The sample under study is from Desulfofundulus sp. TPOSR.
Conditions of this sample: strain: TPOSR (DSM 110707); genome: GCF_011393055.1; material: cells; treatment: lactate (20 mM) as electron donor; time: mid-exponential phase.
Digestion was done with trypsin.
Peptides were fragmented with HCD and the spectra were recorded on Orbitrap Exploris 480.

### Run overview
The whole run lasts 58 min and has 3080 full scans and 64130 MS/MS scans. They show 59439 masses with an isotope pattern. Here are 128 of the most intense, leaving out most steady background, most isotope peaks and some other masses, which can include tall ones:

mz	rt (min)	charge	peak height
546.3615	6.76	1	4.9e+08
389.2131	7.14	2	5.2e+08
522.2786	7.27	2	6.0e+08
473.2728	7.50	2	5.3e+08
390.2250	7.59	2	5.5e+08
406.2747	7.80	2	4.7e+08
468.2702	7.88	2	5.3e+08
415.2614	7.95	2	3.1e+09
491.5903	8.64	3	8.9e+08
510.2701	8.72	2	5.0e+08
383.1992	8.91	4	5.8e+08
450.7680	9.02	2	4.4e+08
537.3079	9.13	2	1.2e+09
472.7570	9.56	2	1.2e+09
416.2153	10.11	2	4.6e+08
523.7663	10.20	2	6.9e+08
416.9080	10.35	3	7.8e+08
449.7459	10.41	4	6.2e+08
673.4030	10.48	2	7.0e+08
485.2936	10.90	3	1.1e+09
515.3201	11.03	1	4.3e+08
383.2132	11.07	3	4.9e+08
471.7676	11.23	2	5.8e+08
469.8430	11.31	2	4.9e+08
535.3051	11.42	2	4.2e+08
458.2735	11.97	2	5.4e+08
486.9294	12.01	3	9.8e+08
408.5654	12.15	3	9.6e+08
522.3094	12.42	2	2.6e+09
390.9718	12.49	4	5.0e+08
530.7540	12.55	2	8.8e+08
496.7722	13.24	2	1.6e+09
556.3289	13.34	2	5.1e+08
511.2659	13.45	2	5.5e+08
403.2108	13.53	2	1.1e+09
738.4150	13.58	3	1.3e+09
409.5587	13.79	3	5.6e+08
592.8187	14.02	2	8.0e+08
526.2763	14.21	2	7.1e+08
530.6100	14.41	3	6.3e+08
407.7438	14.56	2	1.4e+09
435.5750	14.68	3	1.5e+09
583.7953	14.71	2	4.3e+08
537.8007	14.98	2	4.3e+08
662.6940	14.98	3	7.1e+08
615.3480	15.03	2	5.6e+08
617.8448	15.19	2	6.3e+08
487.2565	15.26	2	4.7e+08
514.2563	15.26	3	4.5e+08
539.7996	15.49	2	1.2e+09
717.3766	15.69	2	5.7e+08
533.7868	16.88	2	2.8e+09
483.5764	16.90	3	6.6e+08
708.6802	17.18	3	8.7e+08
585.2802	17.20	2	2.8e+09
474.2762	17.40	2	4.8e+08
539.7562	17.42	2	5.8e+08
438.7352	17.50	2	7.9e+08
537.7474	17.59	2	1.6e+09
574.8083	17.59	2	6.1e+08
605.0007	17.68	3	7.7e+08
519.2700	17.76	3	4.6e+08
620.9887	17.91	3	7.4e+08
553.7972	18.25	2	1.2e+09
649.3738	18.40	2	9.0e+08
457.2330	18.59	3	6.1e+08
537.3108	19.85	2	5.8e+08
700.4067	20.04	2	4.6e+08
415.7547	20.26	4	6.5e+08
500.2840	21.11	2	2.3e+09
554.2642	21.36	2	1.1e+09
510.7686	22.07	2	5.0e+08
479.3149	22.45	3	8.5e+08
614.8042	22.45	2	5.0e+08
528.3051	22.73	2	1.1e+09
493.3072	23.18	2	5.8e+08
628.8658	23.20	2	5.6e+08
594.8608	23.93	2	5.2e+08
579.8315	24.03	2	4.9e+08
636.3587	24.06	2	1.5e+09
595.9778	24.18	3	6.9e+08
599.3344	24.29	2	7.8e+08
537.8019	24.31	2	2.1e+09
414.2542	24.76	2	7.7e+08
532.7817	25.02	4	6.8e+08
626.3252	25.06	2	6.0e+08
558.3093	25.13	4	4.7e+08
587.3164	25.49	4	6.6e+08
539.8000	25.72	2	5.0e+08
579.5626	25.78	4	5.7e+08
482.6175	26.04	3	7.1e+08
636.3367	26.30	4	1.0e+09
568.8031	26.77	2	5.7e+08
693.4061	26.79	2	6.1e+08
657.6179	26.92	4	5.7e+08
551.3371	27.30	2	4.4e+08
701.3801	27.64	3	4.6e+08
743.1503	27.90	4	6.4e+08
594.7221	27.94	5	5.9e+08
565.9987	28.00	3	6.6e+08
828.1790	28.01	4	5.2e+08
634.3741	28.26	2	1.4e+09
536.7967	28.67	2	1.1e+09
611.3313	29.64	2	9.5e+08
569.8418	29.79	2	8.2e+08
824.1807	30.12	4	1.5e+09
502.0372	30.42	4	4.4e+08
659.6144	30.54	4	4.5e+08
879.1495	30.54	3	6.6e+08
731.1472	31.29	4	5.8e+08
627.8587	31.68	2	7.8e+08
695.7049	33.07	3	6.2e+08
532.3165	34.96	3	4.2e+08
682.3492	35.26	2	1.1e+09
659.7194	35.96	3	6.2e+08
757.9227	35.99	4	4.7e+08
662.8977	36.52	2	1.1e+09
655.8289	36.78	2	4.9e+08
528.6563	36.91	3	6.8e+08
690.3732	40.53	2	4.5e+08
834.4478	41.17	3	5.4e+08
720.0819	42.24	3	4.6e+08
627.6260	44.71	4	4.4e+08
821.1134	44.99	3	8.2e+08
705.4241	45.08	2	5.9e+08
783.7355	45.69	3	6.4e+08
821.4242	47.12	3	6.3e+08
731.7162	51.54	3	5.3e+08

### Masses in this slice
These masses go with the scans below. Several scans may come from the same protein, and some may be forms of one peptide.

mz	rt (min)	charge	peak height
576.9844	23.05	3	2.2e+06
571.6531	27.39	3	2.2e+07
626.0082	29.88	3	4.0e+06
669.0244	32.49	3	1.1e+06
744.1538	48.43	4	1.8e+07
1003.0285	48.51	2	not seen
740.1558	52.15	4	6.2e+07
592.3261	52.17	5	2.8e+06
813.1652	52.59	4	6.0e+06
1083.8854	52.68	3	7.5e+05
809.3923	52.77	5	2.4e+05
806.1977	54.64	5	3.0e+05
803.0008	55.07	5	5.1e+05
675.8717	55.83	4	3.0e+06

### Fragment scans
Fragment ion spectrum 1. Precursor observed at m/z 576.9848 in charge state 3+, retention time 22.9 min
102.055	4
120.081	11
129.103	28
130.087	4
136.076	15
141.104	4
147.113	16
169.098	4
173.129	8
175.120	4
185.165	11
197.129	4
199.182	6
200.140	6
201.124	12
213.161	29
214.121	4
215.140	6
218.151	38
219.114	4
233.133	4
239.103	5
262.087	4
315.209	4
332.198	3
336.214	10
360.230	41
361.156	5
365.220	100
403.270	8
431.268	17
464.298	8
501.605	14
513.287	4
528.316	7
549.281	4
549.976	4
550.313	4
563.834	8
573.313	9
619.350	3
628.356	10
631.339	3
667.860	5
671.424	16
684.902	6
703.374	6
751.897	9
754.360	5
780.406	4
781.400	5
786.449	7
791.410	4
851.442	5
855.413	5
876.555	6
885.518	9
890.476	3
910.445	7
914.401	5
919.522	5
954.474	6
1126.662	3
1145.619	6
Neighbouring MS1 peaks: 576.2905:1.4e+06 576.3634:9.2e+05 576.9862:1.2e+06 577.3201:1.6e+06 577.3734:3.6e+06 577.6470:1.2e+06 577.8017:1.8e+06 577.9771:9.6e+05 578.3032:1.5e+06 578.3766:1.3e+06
Top candidate: VNM[+15.9949]IEAGIVDPAKVTR
ID confidence: highly likely
Not ruled out: n/a
Protein: Chaperonin GroEL (groEL, A0A1M6E6S5, Desulfofundulus thermosubterraneus)
Assigned peaks:
y1: 175.120
y6: 671.424
y6++: 336.214
y7: 786.449
y8: 885.518
y10++: 528.316
y11: 1126.662
y11++: 563.834
y12++: 628.356
y13++: 684.902
b2: 214.121
b3: 361.156
y12-H2O++: 619.350
immonium E: 102.055

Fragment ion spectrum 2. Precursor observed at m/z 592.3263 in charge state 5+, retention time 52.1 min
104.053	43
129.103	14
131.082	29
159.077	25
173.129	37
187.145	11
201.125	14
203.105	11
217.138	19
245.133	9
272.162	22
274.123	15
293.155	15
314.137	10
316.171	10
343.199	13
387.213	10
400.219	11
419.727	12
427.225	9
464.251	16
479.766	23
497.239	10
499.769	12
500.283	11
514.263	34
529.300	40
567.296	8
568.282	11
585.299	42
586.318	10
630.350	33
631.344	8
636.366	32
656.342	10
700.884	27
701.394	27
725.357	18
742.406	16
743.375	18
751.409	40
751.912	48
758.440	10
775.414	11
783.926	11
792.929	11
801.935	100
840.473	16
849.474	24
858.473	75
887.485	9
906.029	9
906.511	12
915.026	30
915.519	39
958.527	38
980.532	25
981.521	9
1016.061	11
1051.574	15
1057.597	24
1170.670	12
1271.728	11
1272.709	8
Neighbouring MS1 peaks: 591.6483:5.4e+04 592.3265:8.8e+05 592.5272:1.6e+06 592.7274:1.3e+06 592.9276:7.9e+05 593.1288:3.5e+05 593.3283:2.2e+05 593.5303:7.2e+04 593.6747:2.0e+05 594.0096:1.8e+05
Top candidate: SALQNAASIAAMILTTETLVAEKPEKEK
ID confidence: almost certain
Not ruled out: n/a
Protein: Chaperonin GroEL (groEL, A0A1M6E6S5, Desulfofundulus thermosubterraneus)
Assigned peaks:
y5: 630.350
y6: 758.440
y7: 887.485
y8: 958.527
y8++: 479.766
y9: 1057.597
y9++: 529.300
y10: 1170.670
y11: 1271.728
y11++: 636.366
y12++: 700.884
y13++: 751.409
y14++: 801.935
y15++: 858.473
y16++: 915.026
y17++: 980.532
y18++: 1016.061
y19++: 1051.574
y19+++: 701.394
b2: 159.077
b3: 272.162
b4: 400.219
b5: 514.263
b6: 585.299
b7: 656.342
b8: 743.375
y1-H2O: 129.103
y13-H2O++: 742.406
y14-H2O++: 792.929
y15-H2O++: 849.474
y16-H2O++: 906.029
y16-NH3++: 906.511
b5-NH3: 497.239
b6-H2O: 567.296
b6-NH3: 568.282
b8-H2O: 725.357
a2: 131.082
int(SI-CO): 173.129
int(SI): 201.125
int(TT): 203.105
int(MI-CO): 217.138
int(MI): 245.133
int(AAM): 274.123
int(AMI): 316.171
int(AASI): 343.199
immonium M: 104.053
y13++ 13C: 751.912
y16++ 13C: 915.519

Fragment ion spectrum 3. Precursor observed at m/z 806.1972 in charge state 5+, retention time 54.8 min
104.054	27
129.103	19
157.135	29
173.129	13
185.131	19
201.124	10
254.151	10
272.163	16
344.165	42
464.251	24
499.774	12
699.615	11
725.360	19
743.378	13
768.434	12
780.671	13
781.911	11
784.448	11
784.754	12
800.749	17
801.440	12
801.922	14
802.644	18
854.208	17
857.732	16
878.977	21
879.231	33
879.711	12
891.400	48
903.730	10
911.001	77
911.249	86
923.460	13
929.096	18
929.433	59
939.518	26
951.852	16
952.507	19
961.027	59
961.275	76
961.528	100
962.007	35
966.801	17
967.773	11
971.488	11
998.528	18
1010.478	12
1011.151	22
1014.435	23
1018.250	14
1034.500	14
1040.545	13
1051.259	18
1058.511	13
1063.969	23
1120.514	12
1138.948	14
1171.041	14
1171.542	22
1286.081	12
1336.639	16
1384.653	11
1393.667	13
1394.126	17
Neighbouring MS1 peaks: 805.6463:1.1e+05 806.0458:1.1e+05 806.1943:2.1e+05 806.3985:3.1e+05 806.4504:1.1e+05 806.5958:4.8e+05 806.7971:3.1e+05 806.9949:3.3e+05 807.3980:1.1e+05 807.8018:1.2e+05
Top candidate: SALQNAASIAAMILTTETLVAEKPEKEKDTGMGGGM[+15.9949]PPM + a sodium ion in place of a proton (+21.982 Da) (site open)
ID confidence: less likely
Not ruled out: SALQNAASIAAMILTTETLVAEKPEKEKDTGM[+15.9949]GGGMPPM plus a sodium ion in place of a proton (+21.982 Da), site not determined (less likely)
The site of the modification is ambiguous.
Protein: Chaperonin GroEL (groEL, A0A1M6E6S5, Desulfofundulus thermosubterraneus), if the peptide is right
Assigned peaks for the first candidate:
y3: 344.165
y19++: 1014.435
y20++: 1063.969
y21++: 1120.514
y22++: 1171.041
y24++: 1286.081
y24+++: 857.732
y25++: 1336.639
y25+++: 891.400
y26+++: 929.096
y27+++: 966.801
y28+++: 1010.478
b3: 272.163
b8: 743.378
b11: 998.528
y26-NH3++: 1384.653
b3-H2O: 254.151
b8-H2O: 725.360
immonium M: 104.054
y22++ 13C: 1171.542

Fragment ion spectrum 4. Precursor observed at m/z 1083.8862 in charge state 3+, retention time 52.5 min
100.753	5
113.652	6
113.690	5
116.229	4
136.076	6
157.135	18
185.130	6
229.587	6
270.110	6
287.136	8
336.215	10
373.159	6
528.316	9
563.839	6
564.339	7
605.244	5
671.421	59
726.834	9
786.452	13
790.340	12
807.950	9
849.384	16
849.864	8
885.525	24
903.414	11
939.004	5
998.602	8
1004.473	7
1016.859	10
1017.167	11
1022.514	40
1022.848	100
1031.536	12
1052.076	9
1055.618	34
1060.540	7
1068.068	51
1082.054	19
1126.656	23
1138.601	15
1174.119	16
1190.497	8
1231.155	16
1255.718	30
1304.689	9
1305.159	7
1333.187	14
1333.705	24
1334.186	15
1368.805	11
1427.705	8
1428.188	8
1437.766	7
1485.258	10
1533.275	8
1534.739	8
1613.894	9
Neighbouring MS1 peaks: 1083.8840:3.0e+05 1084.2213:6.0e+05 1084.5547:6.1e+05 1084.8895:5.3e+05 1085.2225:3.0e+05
Against scan 1, the neutral mass is about 1520.70 Da heavier. Shared peaks include scan 1's y6, y6++, y7, y8, y10++, y11 and y11++.
Top candidate: ALPDGMGFNALTGEYVNMIEAGIVDPAKVTR
ID confidence: almost certain
Not ruled out: n/a
Protein: Chaperonin GroEL (groEL, A0A1M6E6S5, Desulfofundulus thermosubterraneus)
Assigned peaks:
y6: 671.421
y6++: 336.215
y7: 786.452
y8: 885.525
y9: 998.602
y10: 1055.618
y10++: 528.316
y11: 1126.656
y11++: 563.839
y12: 1255.718
y13: 1368.805
y15: 1613.894
y19++: 1031.536
y20++: 1082.054
y21++: 1138.601
y22++: 1174.119
y23++: 1231.155
y24++: 1304.689
y25++: 1333.187
y29++: 1533.275
b2: 185.130
b9: 903.414
y19-H2O++: 1022.514
a2: 157.135
int(PDG): 270.110
int(PDGMGF): 605.244
immonium Y: 136.076
y11++ 13C: 564.339

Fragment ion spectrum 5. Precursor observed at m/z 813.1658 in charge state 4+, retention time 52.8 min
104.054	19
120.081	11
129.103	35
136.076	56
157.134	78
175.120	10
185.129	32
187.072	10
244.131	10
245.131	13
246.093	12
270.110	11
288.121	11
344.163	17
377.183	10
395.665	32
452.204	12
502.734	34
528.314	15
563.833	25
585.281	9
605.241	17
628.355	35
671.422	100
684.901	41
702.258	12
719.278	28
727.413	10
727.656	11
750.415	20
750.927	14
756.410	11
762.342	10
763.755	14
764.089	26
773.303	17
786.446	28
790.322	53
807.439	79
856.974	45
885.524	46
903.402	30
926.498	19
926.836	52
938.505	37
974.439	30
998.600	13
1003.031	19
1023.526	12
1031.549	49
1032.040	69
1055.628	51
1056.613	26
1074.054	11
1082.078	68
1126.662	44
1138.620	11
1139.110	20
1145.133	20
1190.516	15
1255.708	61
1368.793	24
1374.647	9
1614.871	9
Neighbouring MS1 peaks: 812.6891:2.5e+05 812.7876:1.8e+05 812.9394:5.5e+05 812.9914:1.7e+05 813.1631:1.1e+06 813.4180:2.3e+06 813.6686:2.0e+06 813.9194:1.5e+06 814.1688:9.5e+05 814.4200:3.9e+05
Same neutral mass as scan 4, at another charge and at about the same time. Shared peaks include scan 4's y10++, y11, y11++, y12, y13, y19++, y20++ and y21++.
Top candidate: ALPDGMGFNALTGEYVNMIEAGIVDPAKVTR
ID confidence: almost certain
Not ruled out: n/a
Protein: Chaperonin GroEL (groEL, A0A1M6E6S5, Desulfofundulus thermosubterraneus)
Assigned peaks:
y1: 175.120
y6: 671.422
y7: 786.446
y8: 885.524
y9: 998.600
y10: 1055.628
y10++: 528.314
y11: 1126.662
y11++: 563.833
y12: 1255.708
y12++: 628.355
y13: 1368.793
y13++: 684.901
y14++: 750.415
y15++: 807.439
y16++: 856.974
y17++: 938.505
y18++: 1003.031
y19++: 1031.549
y20++: 1082.078
y21++: 1138.620
b2: 185.129
b6: 585.281
b9: 903.402
b10: 974.439
b14: 1374.647
a2: 157.134
int(GE): 187.072
int(MI): 245.131
int(NM): 246.093
int(PDG): 270.110
int(TGE): 288.121
int(YVN): 377.183
int(PDGMGF): 605.241
immonium M: 104.054
immonium F: 120.081
immonium Y: 136.076

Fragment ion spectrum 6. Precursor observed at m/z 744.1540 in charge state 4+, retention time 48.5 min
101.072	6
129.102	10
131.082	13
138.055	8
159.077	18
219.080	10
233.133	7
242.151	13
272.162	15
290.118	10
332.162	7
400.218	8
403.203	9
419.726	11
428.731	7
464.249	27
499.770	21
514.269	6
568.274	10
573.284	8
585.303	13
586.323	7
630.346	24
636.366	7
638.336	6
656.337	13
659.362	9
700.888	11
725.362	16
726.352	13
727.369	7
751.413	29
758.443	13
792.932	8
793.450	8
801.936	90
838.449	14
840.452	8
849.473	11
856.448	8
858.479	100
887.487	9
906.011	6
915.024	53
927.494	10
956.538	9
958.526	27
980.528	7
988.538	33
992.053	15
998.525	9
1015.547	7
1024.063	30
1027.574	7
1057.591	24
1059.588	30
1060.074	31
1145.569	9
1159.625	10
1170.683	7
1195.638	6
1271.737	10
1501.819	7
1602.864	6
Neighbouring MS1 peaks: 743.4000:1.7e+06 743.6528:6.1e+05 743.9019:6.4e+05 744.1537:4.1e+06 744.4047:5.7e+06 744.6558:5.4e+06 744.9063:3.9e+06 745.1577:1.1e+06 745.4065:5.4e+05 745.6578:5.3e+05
Compared with scan 2, this peptide measures about 15.99 Da heavier. Recurring here: that scan's y10, y11, y11++, y12++, y13++, y14++, y15++ and y16++. Shifted by that mass, divided by the ion's charge: that scan's y17++ to 988.538, y18++ to 1024.063.
Top candidate: SALQNAASIAAM[+15.9949]ILTTETLVAEKPEKEK
ID confidence: almost certain
Not ruled out: n/a
Protein: Chaperonin GroEL (groEL, A0A1M6E6S5, Desulfofundulus thermosubterraneus)
Assigned peaks:
y5: 630.346
y6: 758.443
y7: 887.487
y8: 958.526
y9: 1057.591
y10: 1170.683
y11: 1271.737
y11++: 636.366
y12++: 700.888
y13: 1501.819
y13++: 751.413
y14: 1602.864
y14++: 801.936
y15++: 858.479
y16++: 915.024
y17++: 988.538
y17+++: 659.362
y18++: 1024.063
y21++: 1159.625
b2: 159.077
b3: 272.162
b4: 400.218
b5: 514.269
b6: 585.303
b7: 656.337
b9: 856.448
b10: 927.494
b11: 998.525
b12: 1145.569
y1-H2O: 129.102
y14-H2O++: 792.932
y15-H2O++: 849.473
y16-H2O++: 906.011
y17-CH4SO++: 956.538
y18-CH4SO++: 992.053
y18-NH3++: 1015.547
b6-NH3: 568.274
b8-H2O: 725.362
b8-NH3: 726.352
b9-H2O: 838.449
b11-H2O: 980.528
a2: 131.082
int(AM[+15.9949]): 219.080
int(LQ): 242.151
int(AAM[+15.9949]): 290.118
int(IAAM[+15.9949]): 403.203
immonium Q: 101.072

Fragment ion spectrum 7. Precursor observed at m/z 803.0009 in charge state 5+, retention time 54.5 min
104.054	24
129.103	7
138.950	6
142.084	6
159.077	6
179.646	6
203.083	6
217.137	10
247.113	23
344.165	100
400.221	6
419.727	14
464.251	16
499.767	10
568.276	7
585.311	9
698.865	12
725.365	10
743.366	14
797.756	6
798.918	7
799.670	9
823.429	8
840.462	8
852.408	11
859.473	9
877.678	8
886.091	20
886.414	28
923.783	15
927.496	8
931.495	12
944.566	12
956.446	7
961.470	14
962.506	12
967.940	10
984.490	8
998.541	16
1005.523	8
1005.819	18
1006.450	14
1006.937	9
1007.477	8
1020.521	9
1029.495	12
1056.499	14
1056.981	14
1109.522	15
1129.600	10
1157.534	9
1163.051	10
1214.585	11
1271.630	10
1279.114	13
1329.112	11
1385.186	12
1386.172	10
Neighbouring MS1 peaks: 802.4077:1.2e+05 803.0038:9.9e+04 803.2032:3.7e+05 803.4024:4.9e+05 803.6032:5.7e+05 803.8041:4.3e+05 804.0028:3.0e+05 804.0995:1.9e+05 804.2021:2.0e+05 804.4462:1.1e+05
Top candidate: SALQNAASIAAMILTTETLVAEKPEKEKDTGMGGGMPPM with a sodium ion in place of a proton (+21.982 Da) (unlocalised)
ID confidence: about even
Not ruled out: n/a
Protein: Chaperonin GroEL (groEL, A0A1M6E6S5, Desulfofundulus thermosubterraneus), if the peptide is right
Assigned peaks:
y2: 247.113
y3: 344.165
y19++: 1006.450
y22++: 1163.051
y24+++: 852.408
y25+++: 886.091
y26++: 1385.186
y26+++: 923.783
y27+++: 961.470
b2: 159.077
b4: 400.221
b6: 585.311
b8: 743.366
b10: 927.496
b11: 998.541
y17-H2O++: 886.414
b6-NH3: 568.276
b8-H2O: 725.365
immonium M: 104.054

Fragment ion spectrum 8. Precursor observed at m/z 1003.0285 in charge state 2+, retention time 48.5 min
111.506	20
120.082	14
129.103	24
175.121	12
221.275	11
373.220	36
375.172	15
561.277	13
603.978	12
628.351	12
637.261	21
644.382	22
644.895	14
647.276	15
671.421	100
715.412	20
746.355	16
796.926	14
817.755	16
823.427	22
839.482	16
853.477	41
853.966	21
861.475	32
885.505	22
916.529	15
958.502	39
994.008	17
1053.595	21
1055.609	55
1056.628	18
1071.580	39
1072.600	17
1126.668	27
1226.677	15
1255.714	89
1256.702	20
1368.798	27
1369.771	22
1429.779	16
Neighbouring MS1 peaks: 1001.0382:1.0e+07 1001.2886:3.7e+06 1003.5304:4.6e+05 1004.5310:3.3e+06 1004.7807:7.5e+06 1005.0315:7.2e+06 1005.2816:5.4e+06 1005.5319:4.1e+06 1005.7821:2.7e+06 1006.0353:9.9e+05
Against scan 5, the neutral mass is about 1244.59 Da lighter. Shared peaks include that scan's y1, y6, y8, y10, y11, y12, y12++ and y13.
Top candidate: EYVNMIEAGIVDPAKVTR
ID confidence: highly likely
Not ruled out: n/a
Protein: Chaperonin GroEL (groEL, A0A1M6E6S5, Desulfofundulus thermosubterraneus)
Assigned peaks:
y1: 175.121
y6: 671.421
y8: 885.505
y10: 1055.609
y11: 1126.668
y12: 1255.714
y12++: 628.351
y13: 1368.798
b5: 637.261
prec-H2O++: 994.008

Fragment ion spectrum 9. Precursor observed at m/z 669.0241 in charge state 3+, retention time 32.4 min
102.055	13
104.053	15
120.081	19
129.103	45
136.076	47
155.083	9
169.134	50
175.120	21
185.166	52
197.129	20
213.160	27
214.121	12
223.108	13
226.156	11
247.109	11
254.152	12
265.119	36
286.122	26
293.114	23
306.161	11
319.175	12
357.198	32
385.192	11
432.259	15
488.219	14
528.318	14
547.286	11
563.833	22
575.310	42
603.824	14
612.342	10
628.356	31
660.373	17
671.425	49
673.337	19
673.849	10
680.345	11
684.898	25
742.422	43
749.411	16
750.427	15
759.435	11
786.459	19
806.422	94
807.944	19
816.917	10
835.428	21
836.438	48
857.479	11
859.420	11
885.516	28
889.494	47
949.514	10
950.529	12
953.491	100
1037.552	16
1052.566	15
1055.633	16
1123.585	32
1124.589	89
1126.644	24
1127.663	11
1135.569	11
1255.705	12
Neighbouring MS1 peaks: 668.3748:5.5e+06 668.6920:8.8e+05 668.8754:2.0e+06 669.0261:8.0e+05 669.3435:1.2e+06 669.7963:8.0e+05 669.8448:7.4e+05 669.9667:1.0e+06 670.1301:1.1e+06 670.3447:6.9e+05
Same neutral mass as scan 8, in a different charge state, but 16 min earlier. Recurring here: that scan's y1, y6, y8, y11, y12 and y12++.
Top candidate: EYVNMIEAGIVDPAKVTR
ID confidence: almost certain
Not ruled out: n/a
Protein: Chaperonin GroEL (groEL, A0A1M6E6S5, Desulfofundulus thermosubterraneus)
Assigned peaks:
y1: 175.120
y6: 671.425
y7: 786.459
y8: 885.516
y10: 1055.633
y10++: 528.318
y11: 1126.644
y11++: 563.833
y12: 1255.705
y12++: 628.356
y13++: 684.898
y14++: 750.427
b2: 293.114
b4-H2O: 488.219
a1: 102.055
a2: 265.119
immonium M: 104.053
immonium Y: 136.076

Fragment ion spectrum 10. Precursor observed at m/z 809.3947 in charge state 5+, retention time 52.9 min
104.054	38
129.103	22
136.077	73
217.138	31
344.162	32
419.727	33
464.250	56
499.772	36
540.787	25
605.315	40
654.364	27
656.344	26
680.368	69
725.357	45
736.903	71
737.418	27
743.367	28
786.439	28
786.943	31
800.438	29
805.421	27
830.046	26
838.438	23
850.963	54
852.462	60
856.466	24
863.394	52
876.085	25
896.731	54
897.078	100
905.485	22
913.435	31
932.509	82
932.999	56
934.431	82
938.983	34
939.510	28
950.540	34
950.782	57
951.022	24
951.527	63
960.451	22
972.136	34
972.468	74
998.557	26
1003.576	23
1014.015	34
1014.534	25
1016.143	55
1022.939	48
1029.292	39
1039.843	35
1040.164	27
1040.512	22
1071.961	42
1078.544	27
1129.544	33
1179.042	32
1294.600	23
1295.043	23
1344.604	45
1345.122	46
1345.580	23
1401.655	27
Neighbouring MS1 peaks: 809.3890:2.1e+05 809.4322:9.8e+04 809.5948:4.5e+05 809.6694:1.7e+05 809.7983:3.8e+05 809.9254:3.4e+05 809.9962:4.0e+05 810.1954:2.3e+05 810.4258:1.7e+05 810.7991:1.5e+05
Top candidate: SALQNAASIAAMILTTETLVAEKPEKEKDTGMGGGM[+15.9949]PPM, carrying a potassium ion in place of a proton (+37.956 Da) at an undetermined site
ID confidence: less likely
Not ruled out: SALQNAASIAAMILTTETLVAEKPEKEKDTGM[+15.9949]GGGMPPM + a potassium ion in place of a proton (+37.956 Da) (site open) (less likely)
The site of the modification is ambiguous.
Protein: Chaperonin GroEL (groEL, A0A1M6E6S5, Desulfofundulus thermosubterraneus), if the peptide is right
Assigned peaks for the first candidate:
y3: 344.162
y20++: 1071.961
y22++: 1179.042
y25++: 1344.604
y25+++: 896.731
y26+++: 934.431
y27+++: 972.136
b7: 656.344
b8: 743.367
b9: 856.466
b12: 1129.544
b8-H2O: 725.357
b9-H2O: 838.438
immonium M: 104.054
y27+++ 13C: 972.468

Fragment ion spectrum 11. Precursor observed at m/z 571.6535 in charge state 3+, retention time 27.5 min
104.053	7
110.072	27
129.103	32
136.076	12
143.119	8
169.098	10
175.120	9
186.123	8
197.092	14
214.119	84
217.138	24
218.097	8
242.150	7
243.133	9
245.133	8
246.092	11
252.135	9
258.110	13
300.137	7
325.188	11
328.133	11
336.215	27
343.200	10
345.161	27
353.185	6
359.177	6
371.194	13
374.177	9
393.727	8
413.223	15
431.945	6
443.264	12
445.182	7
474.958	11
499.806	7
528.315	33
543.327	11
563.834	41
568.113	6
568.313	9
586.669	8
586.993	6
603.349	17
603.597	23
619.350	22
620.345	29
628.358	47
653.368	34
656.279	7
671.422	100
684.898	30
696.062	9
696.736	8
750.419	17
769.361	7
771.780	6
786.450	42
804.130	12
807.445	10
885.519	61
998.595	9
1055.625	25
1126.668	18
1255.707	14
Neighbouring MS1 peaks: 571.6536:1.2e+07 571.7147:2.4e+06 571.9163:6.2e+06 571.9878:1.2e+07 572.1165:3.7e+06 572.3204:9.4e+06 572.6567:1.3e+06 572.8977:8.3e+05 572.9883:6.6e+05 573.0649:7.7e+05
Compared with scan 1, this peptide measures about 15.99 Da lighter. Recurring here: scan 1's y6++, y7, y8, y10++, y11, y11++, y12++ and y13++. Shifted by that mass: that scan's b3 to 345.161.
Top candidate: VNMIEAGIVDPAKVTR
ID confidence: almost certain
Not ruled out: n/a
Protein: Chaperonin GroEL (groEL, A0A1M6E6S5, Desulfofundulus thermosubterraneus)
Assigned peaks:
y1: 175.120
y6: 671.422
y6++: 336.215
y7: 786.450
y7++: 393.727
y8: 885.519
y8++: 443.264
y9: 998.595
y9++: 499.806
y10: 1055.625
y10++: 528.315
y11: 1126.668
y11++: 563.834
y12: 1255.707
y12++: 628.358
y13++: 684.898
y14++: 750.419
y15++: 807.445
b2: 214.119
b3: 345.161
y12-H2O++: 619.350
b2-NH3: 197.092
b3-NH3: 328.133
a2: 186.123
int(PA): 169.098
int(MI-CO): 217.138
int(NM-CO): 218.097
int(AGI): 242.150
int(IE): 243.133
int(MI): 245.133
int(NM): 246.092
int(EAG): 258.110
int(NMI): 359.177
int(IEAG): 371.194
int(MIE): 374.177
immonium M: 104.053

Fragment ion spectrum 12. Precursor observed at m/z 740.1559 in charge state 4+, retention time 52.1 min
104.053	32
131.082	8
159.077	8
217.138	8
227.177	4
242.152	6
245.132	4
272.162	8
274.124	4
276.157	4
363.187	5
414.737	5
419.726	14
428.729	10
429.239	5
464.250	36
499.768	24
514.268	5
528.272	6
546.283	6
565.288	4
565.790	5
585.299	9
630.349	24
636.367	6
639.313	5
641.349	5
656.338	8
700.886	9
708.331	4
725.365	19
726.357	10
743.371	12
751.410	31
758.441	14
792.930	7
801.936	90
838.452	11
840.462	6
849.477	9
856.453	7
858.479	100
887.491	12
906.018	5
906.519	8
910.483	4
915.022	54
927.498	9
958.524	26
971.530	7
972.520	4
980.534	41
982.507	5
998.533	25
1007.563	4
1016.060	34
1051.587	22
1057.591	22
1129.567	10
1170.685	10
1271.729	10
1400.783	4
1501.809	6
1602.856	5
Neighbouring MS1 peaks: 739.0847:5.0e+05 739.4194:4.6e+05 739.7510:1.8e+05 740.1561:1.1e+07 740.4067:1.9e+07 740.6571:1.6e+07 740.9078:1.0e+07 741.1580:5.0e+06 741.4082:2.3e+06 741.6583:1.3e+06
Same neutral mass as scan 2, at another charge and at about the same time. Shared peaks include that scan's y12++, y13++, y14++, y15++, y16++, y17++, y18++ and y19++.
Top candidate: SALQNAASIAAMILTTETLVAEKPEKEK
ID confidence: almost certain
Not ruled out: n/a
Protein: Chaperonin GroEL (groEL, A0A1M6E6S5, Desulfofundulus thermosubterraneus)
Assigned peaks:
y2: 276.157
y5: 630.349
y6: 758.441
y7: 887.491
y8: 958.524
y9: 1057.591
y10: 1170.685
y11: 1271.729
y11++: 636.367
y12: 1400.783
y12++: 700.886
y13: 1501.809
y13++: 751.410
y14: 1602.856
y14++: 801.936
y15++: 858.479
y16++: 915.022
y17++: 980.534
y18++: 1016.060
y19++: 1051.587
b2: 159.077
b3: 272.162
b5: 514.268
b6: 585.299
b7: 656.338
b8: 743.371
b9: 856.453
b10: 927.498
b11: 998.533
b12: 1129.567
y14-H2O++: 792.930
y15-H2O++: 849.477
y16-H2O++: 906.018
y16-NH3++: 906.519
y17-H2O++: 971.530
b7-NH3: 639.313
b8-H2O: 725.365
b9-H2O: 838.452
a2: 131.082
int(MI-CO): 217.138
int(IL): 227.177
int(LQ): 242.152
int(MI): 245.132
int(AAM): 274.124
immonium M: 104.053

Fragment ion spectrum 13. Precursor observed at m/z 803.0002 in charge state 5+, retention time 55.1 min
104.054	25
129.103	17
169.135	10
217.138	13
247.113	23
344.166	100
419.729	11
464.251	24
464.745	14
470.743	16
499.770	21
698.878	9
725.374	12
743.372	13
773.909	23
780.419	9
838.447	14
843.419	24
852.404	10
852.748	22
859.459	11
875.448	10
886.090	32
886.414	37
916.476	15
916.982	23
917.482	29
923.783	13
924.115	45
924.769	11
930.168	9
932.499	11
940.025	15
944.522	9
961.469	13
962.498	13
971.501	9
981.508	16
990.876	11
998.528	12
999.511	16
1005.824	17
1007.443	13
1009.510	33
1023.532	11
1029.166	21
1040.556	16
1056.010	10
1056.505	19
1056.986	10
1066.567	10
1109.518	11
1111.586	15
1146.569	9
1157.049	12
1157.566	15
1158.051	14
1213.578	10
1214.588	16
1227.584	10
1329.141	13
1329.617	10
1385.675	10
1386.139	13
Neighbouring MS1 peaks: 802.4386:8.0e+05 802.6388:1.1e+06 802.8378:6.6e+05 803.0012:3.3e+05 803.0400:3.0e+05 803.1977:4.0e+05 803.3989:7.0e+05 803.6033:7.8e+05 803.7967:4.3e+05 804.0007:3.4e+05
Top candidate: SALQNAASIAAMILTTETLVAEKPEKEKDTGMGGGMPPM with a sodium ion in place of a proton (+21.982 Da) (unlocalised)
ID confidence: about even
Not ruled out: n/a
Protein: Chaperonin GroEL (groEL, A0A1M6E6S5, Desulfofundulus thermosubterraneus), if the peptide is right
Assigned peaks:
y2: 247.113
y3: 344.166
y23++: 1227.584
y24+++: 852.404
y25+++: 886.090
y26+++: 923.783
y27+++: 961.469
b8: 743.372
b11: 998.528
y17-H2O++: 886.414
b9-H2O: 838.447
b11-NH3: 981.508
immonium M: 104.054

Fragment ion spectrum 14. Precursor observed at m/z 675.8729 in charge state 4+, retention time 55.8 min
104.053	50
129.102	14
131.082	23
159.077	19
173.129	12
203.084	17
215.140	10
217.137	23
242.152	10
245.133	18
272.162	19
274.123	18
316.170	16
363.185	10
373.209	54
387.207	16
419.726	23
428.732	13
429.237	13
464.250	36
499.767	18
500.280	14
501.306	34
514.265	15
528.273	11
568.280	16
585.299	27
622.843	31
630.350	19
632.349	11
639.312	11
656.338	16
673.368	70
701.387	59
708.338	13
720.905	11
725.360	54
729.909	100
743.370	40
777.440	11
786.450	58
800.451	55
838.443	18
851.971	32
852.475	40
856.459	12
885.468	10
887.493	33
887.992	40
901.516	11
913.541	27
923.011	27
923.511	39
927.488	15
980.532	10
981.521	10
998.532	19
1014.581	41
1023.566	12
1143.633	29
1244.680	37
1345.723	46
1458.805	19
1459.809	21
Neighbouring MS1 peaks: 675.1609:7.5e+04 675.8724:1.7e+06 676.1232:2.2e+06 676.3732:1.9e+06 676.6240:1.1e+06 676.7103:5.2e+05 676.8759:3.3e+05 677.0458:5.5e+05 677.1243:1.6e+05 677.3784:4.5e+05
Against scan 12, this peptide measures about 257.13 Da lighter. The peaks in common include that scan's b3, b5, b6, b7, b8, b9, b10 and b11. Moved by the same mass: that scan's y5 to 373.209 (y3 here), y6 to 501.306 (y4 here), y7 to 630.350 (y5 here), y8 to 701.387 (y6 here), y9 to 800.451 (y7 here).
Top candidate: SALQNAASIAAMILTTETLVAEKPEK
ID confidence: almost certain
Not ruled out: n/a
Protein: Chaperonin GroEL (groEL, A0A1M6E6S5, Desulfofundulus thermosubterraneus)
Assigned peaks:
y3: 373.209
y4: 501.306
y5: 630.350
y6: 701.387
y7: 800.451
y8: 913.541
y9: 1014.581
y10: 1143.633
y11: 1244.680
y11++: 622.843
y12: 1345.723
y12++: 673.368
y13: 1458.805
y13++: 729.909
y14++: 786.450
y15++: 851.971
y16++: 887.493
y17++: 923.011
b2: 159.077
b3: 272.162
b5: 514.265
b6: 585.299
b7: 656.338
b8: 743.370
b9: 856.459
b10: 927.488
b11: 998.532
y1-H2O: 129.102
y4-H2O++: 242.152
y13-H2O++: 720.905
y14-H2O++: 777.440
b6-NH3: 568.280
b7-NH3: 639.312
b8-H2O: 725.360
b9-H2O: 838.443
a2: 131.082
int(AM): 203.084
int(LT): 215.140
int(MI-CO): 217.137
int(MI): 245.133
int(AAM): 274.123
int(AMI): 316.170
int(IAAM): 387.207
immonium M: 104.053
y15++ 13C: 852.475
y16++ 13C: 887.992
y17++ 13C: 923.511
y13 13C: 1459.809

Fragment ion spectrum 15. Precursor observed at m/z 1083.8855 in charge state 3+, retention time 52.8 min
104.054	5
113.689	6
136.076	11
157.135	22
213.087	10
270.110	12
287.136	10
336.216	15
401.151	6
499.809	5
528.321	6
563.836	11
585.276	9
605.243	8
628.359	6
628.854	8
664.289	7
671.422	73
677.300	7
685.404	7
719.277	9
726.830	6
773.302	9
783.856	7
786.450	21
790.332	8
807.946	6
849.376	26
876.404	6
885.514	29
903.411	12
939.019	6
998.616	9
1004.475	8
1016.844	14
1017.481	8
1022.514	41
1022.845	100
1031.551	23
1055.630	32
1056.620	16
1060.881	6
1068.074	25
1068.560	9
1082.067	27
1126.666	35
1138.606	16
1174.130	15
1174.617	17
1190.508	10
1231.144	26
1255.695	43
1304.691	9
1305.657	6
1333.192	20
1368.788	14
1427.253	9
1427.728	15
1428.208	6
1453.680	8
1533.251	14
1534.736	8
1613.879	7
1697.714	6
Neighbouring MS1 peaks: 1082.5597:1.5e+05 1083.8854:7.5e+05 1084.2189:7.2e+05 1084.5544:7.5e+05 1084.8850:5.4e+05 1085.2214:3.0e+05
The same neutral mass as scan 5, in a different charge state and at about the same time. The peaks in common include scan 5's y11, y11++, y12, y12++, y13, y19++, y20++ and y21++.
Top candidate: ALPDGMGFNALTGEYVNMIEAGIVDPAKVTR
ID confidence: almost certain
Not ruled out: n/a
Protein: Chaperonin GroEL (groEL, A0A1M6E6S5, Desulfofundulus thermosubterraneus)
Assigned peaks:
y6: 671.422
y6++: 336.216
y7: 786.450
y8: 885.514
y9: 998.616
y9++: 499.809
y10: 1055.630
y10++: 528.321
y11: 1126.666
y11++: 563.836
y12: 1255.695
y12++: 628.359
y13: 1368.788
y15: 1613.879
y19++: 1031.551
y20++: 1082.067
y21++: 1138.606
y22++: 1174.130
y23++: 1231.144
y24++: 1304.691
y25++: 1333.192
y27++: 1427.253
y29++: 1533.251
y29+++: 1022.514
b6: 585.276
b9: 903.411
a2: 157.135
int(PD): 213.087
int(PDG): 270.110
int(PDGM): 401.151
int(PDGMGF): 605.243
immonium M: 104.054
immonium Y: 136.076
y29+++ 13C: 1022.845

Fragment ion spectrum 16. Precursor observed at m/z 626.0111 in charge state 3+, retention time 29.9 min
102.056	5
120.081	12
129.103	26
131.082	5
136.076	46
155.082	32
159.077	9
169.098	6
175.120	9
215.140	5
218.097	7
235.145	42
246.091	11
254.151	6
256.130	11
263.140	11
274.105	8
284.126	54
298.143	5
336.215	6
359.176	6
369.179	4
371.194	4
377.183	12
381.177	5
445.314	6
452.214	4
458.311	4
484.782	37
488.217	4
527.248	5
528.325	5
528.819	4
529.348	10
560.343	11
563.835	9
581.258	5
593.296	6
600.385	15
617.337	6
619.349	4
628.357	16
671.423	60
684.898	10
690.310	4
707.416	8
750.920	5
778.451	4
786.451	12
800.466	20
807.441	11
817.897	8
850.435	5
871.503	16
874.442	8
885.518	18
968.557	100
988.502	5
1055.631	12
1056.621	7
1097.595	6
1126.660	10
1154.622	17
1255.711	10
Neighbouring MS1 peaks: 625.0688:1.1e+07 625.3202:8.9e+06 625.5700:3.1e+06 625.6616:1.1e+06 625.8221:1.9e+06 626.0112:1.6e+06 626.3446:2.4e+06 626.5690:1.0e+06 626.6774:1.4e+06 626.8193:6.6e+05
Compared with scan 8, this peptide measures about 129.03 Da lighter. The peaks in common include that scan's y1, y6, y8, y10, y11, y12 and y12++.
Top candidate: YVNMIEAGIVDPAKVTR
ID confidence: almost certain
Not ruled out: n/a
Protein: Chaperonin GroEL (groEL, A0A1M6E6S5, Desulfofundulus thermosubterraneus)
Assigned peaks:
y1: 175.120
y6: 671.423
y6++: 336.215
y7: 786.451
y8: 885.518
y10: 1055.631
y11: 1126.660
y11++: 563.835
y12: 1255.711
y12++: 628.357
y13++: 684.898
y15++: 807.441
b2: 263.140
b3: 377.183
y12-H2O++: 619.349
b3-H2O: 359.176
a2: 235.145
int(DPA): 284.126
int(IEAG): 371.194
int(NMIE): 488.217
immonium E: 102.056
immonium Y: 136.076

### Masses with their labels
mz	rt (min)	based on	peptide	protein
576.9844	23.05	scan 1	VNM[+15.9949]IEAGIVDPAKVTR	groEL
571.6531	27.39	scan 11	VNMIEAGIVDPAKVTR	groEL
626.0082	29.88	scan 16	YVNMIEAGIVDPAKVTR	groEL
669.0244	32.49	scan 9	EYVNMIEAGIVDPAKVTR	groEL
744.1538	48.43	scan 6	SALQNAASIAAM[+15.9949]ILTTETLVAEKPEKEK	groEL
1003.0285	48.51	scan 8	EYVNMIEAGIVDPAKVTR	groEL
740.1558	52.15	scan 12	SALQNAASIAAMILTTETLVAEKPEKEK	groEL
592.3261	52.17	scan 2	SALQNAASIAAMILTTETLVAEKPEKEK	groEL
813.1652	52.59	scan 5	ALPDGMGFNALTGEYVNMIEAGIVDPAKVTR	groEL
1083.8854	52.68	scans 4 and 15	ALPDGMGFNALTGEYVNMIEAGIVDPAKVTR	groEL
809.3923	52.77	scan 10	SALQNAASIAAMILTTETLVAEKPEKEKDTGMGGGM[+15.9949]PPM, carrying a potassium ion in place of a proton (+37.956 Da) at an undetermined site (only a guess)	groEL, if the peptide is right
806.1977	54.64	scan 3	SALQNAASIAAMILTTETLVAEKPEKEKDTGMGGGM[+15.9949]PPM plus a sodium ion in place of a proton (+21.982 Da), site not determined (only a guess)	groEL, if the peptide is right
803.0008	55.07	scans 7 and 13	SALQNAASIAAMILTTETLVAEKPEKEKDTGMGGGMPPM + a sodium ion in place of a proton (+21.982 Da) (site open) (only a guess)	groEL, if the peptide is right
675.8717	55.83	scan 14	SALQNAASIAAMILTTETLVAEKPEK	groEL

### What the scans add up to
- Scans 1, 2, 4, 5, 6, 8, 9, 11, 12, 14, 15 and 16: 6 peptides of Chaperonin GroEL (groEL, A0A1M6E6S5, Desulfofundulus thermosubterraneus). These scans cover residues 470-528 of its 539 residues. Scans 3, 7, 10 and 13 may belong here too.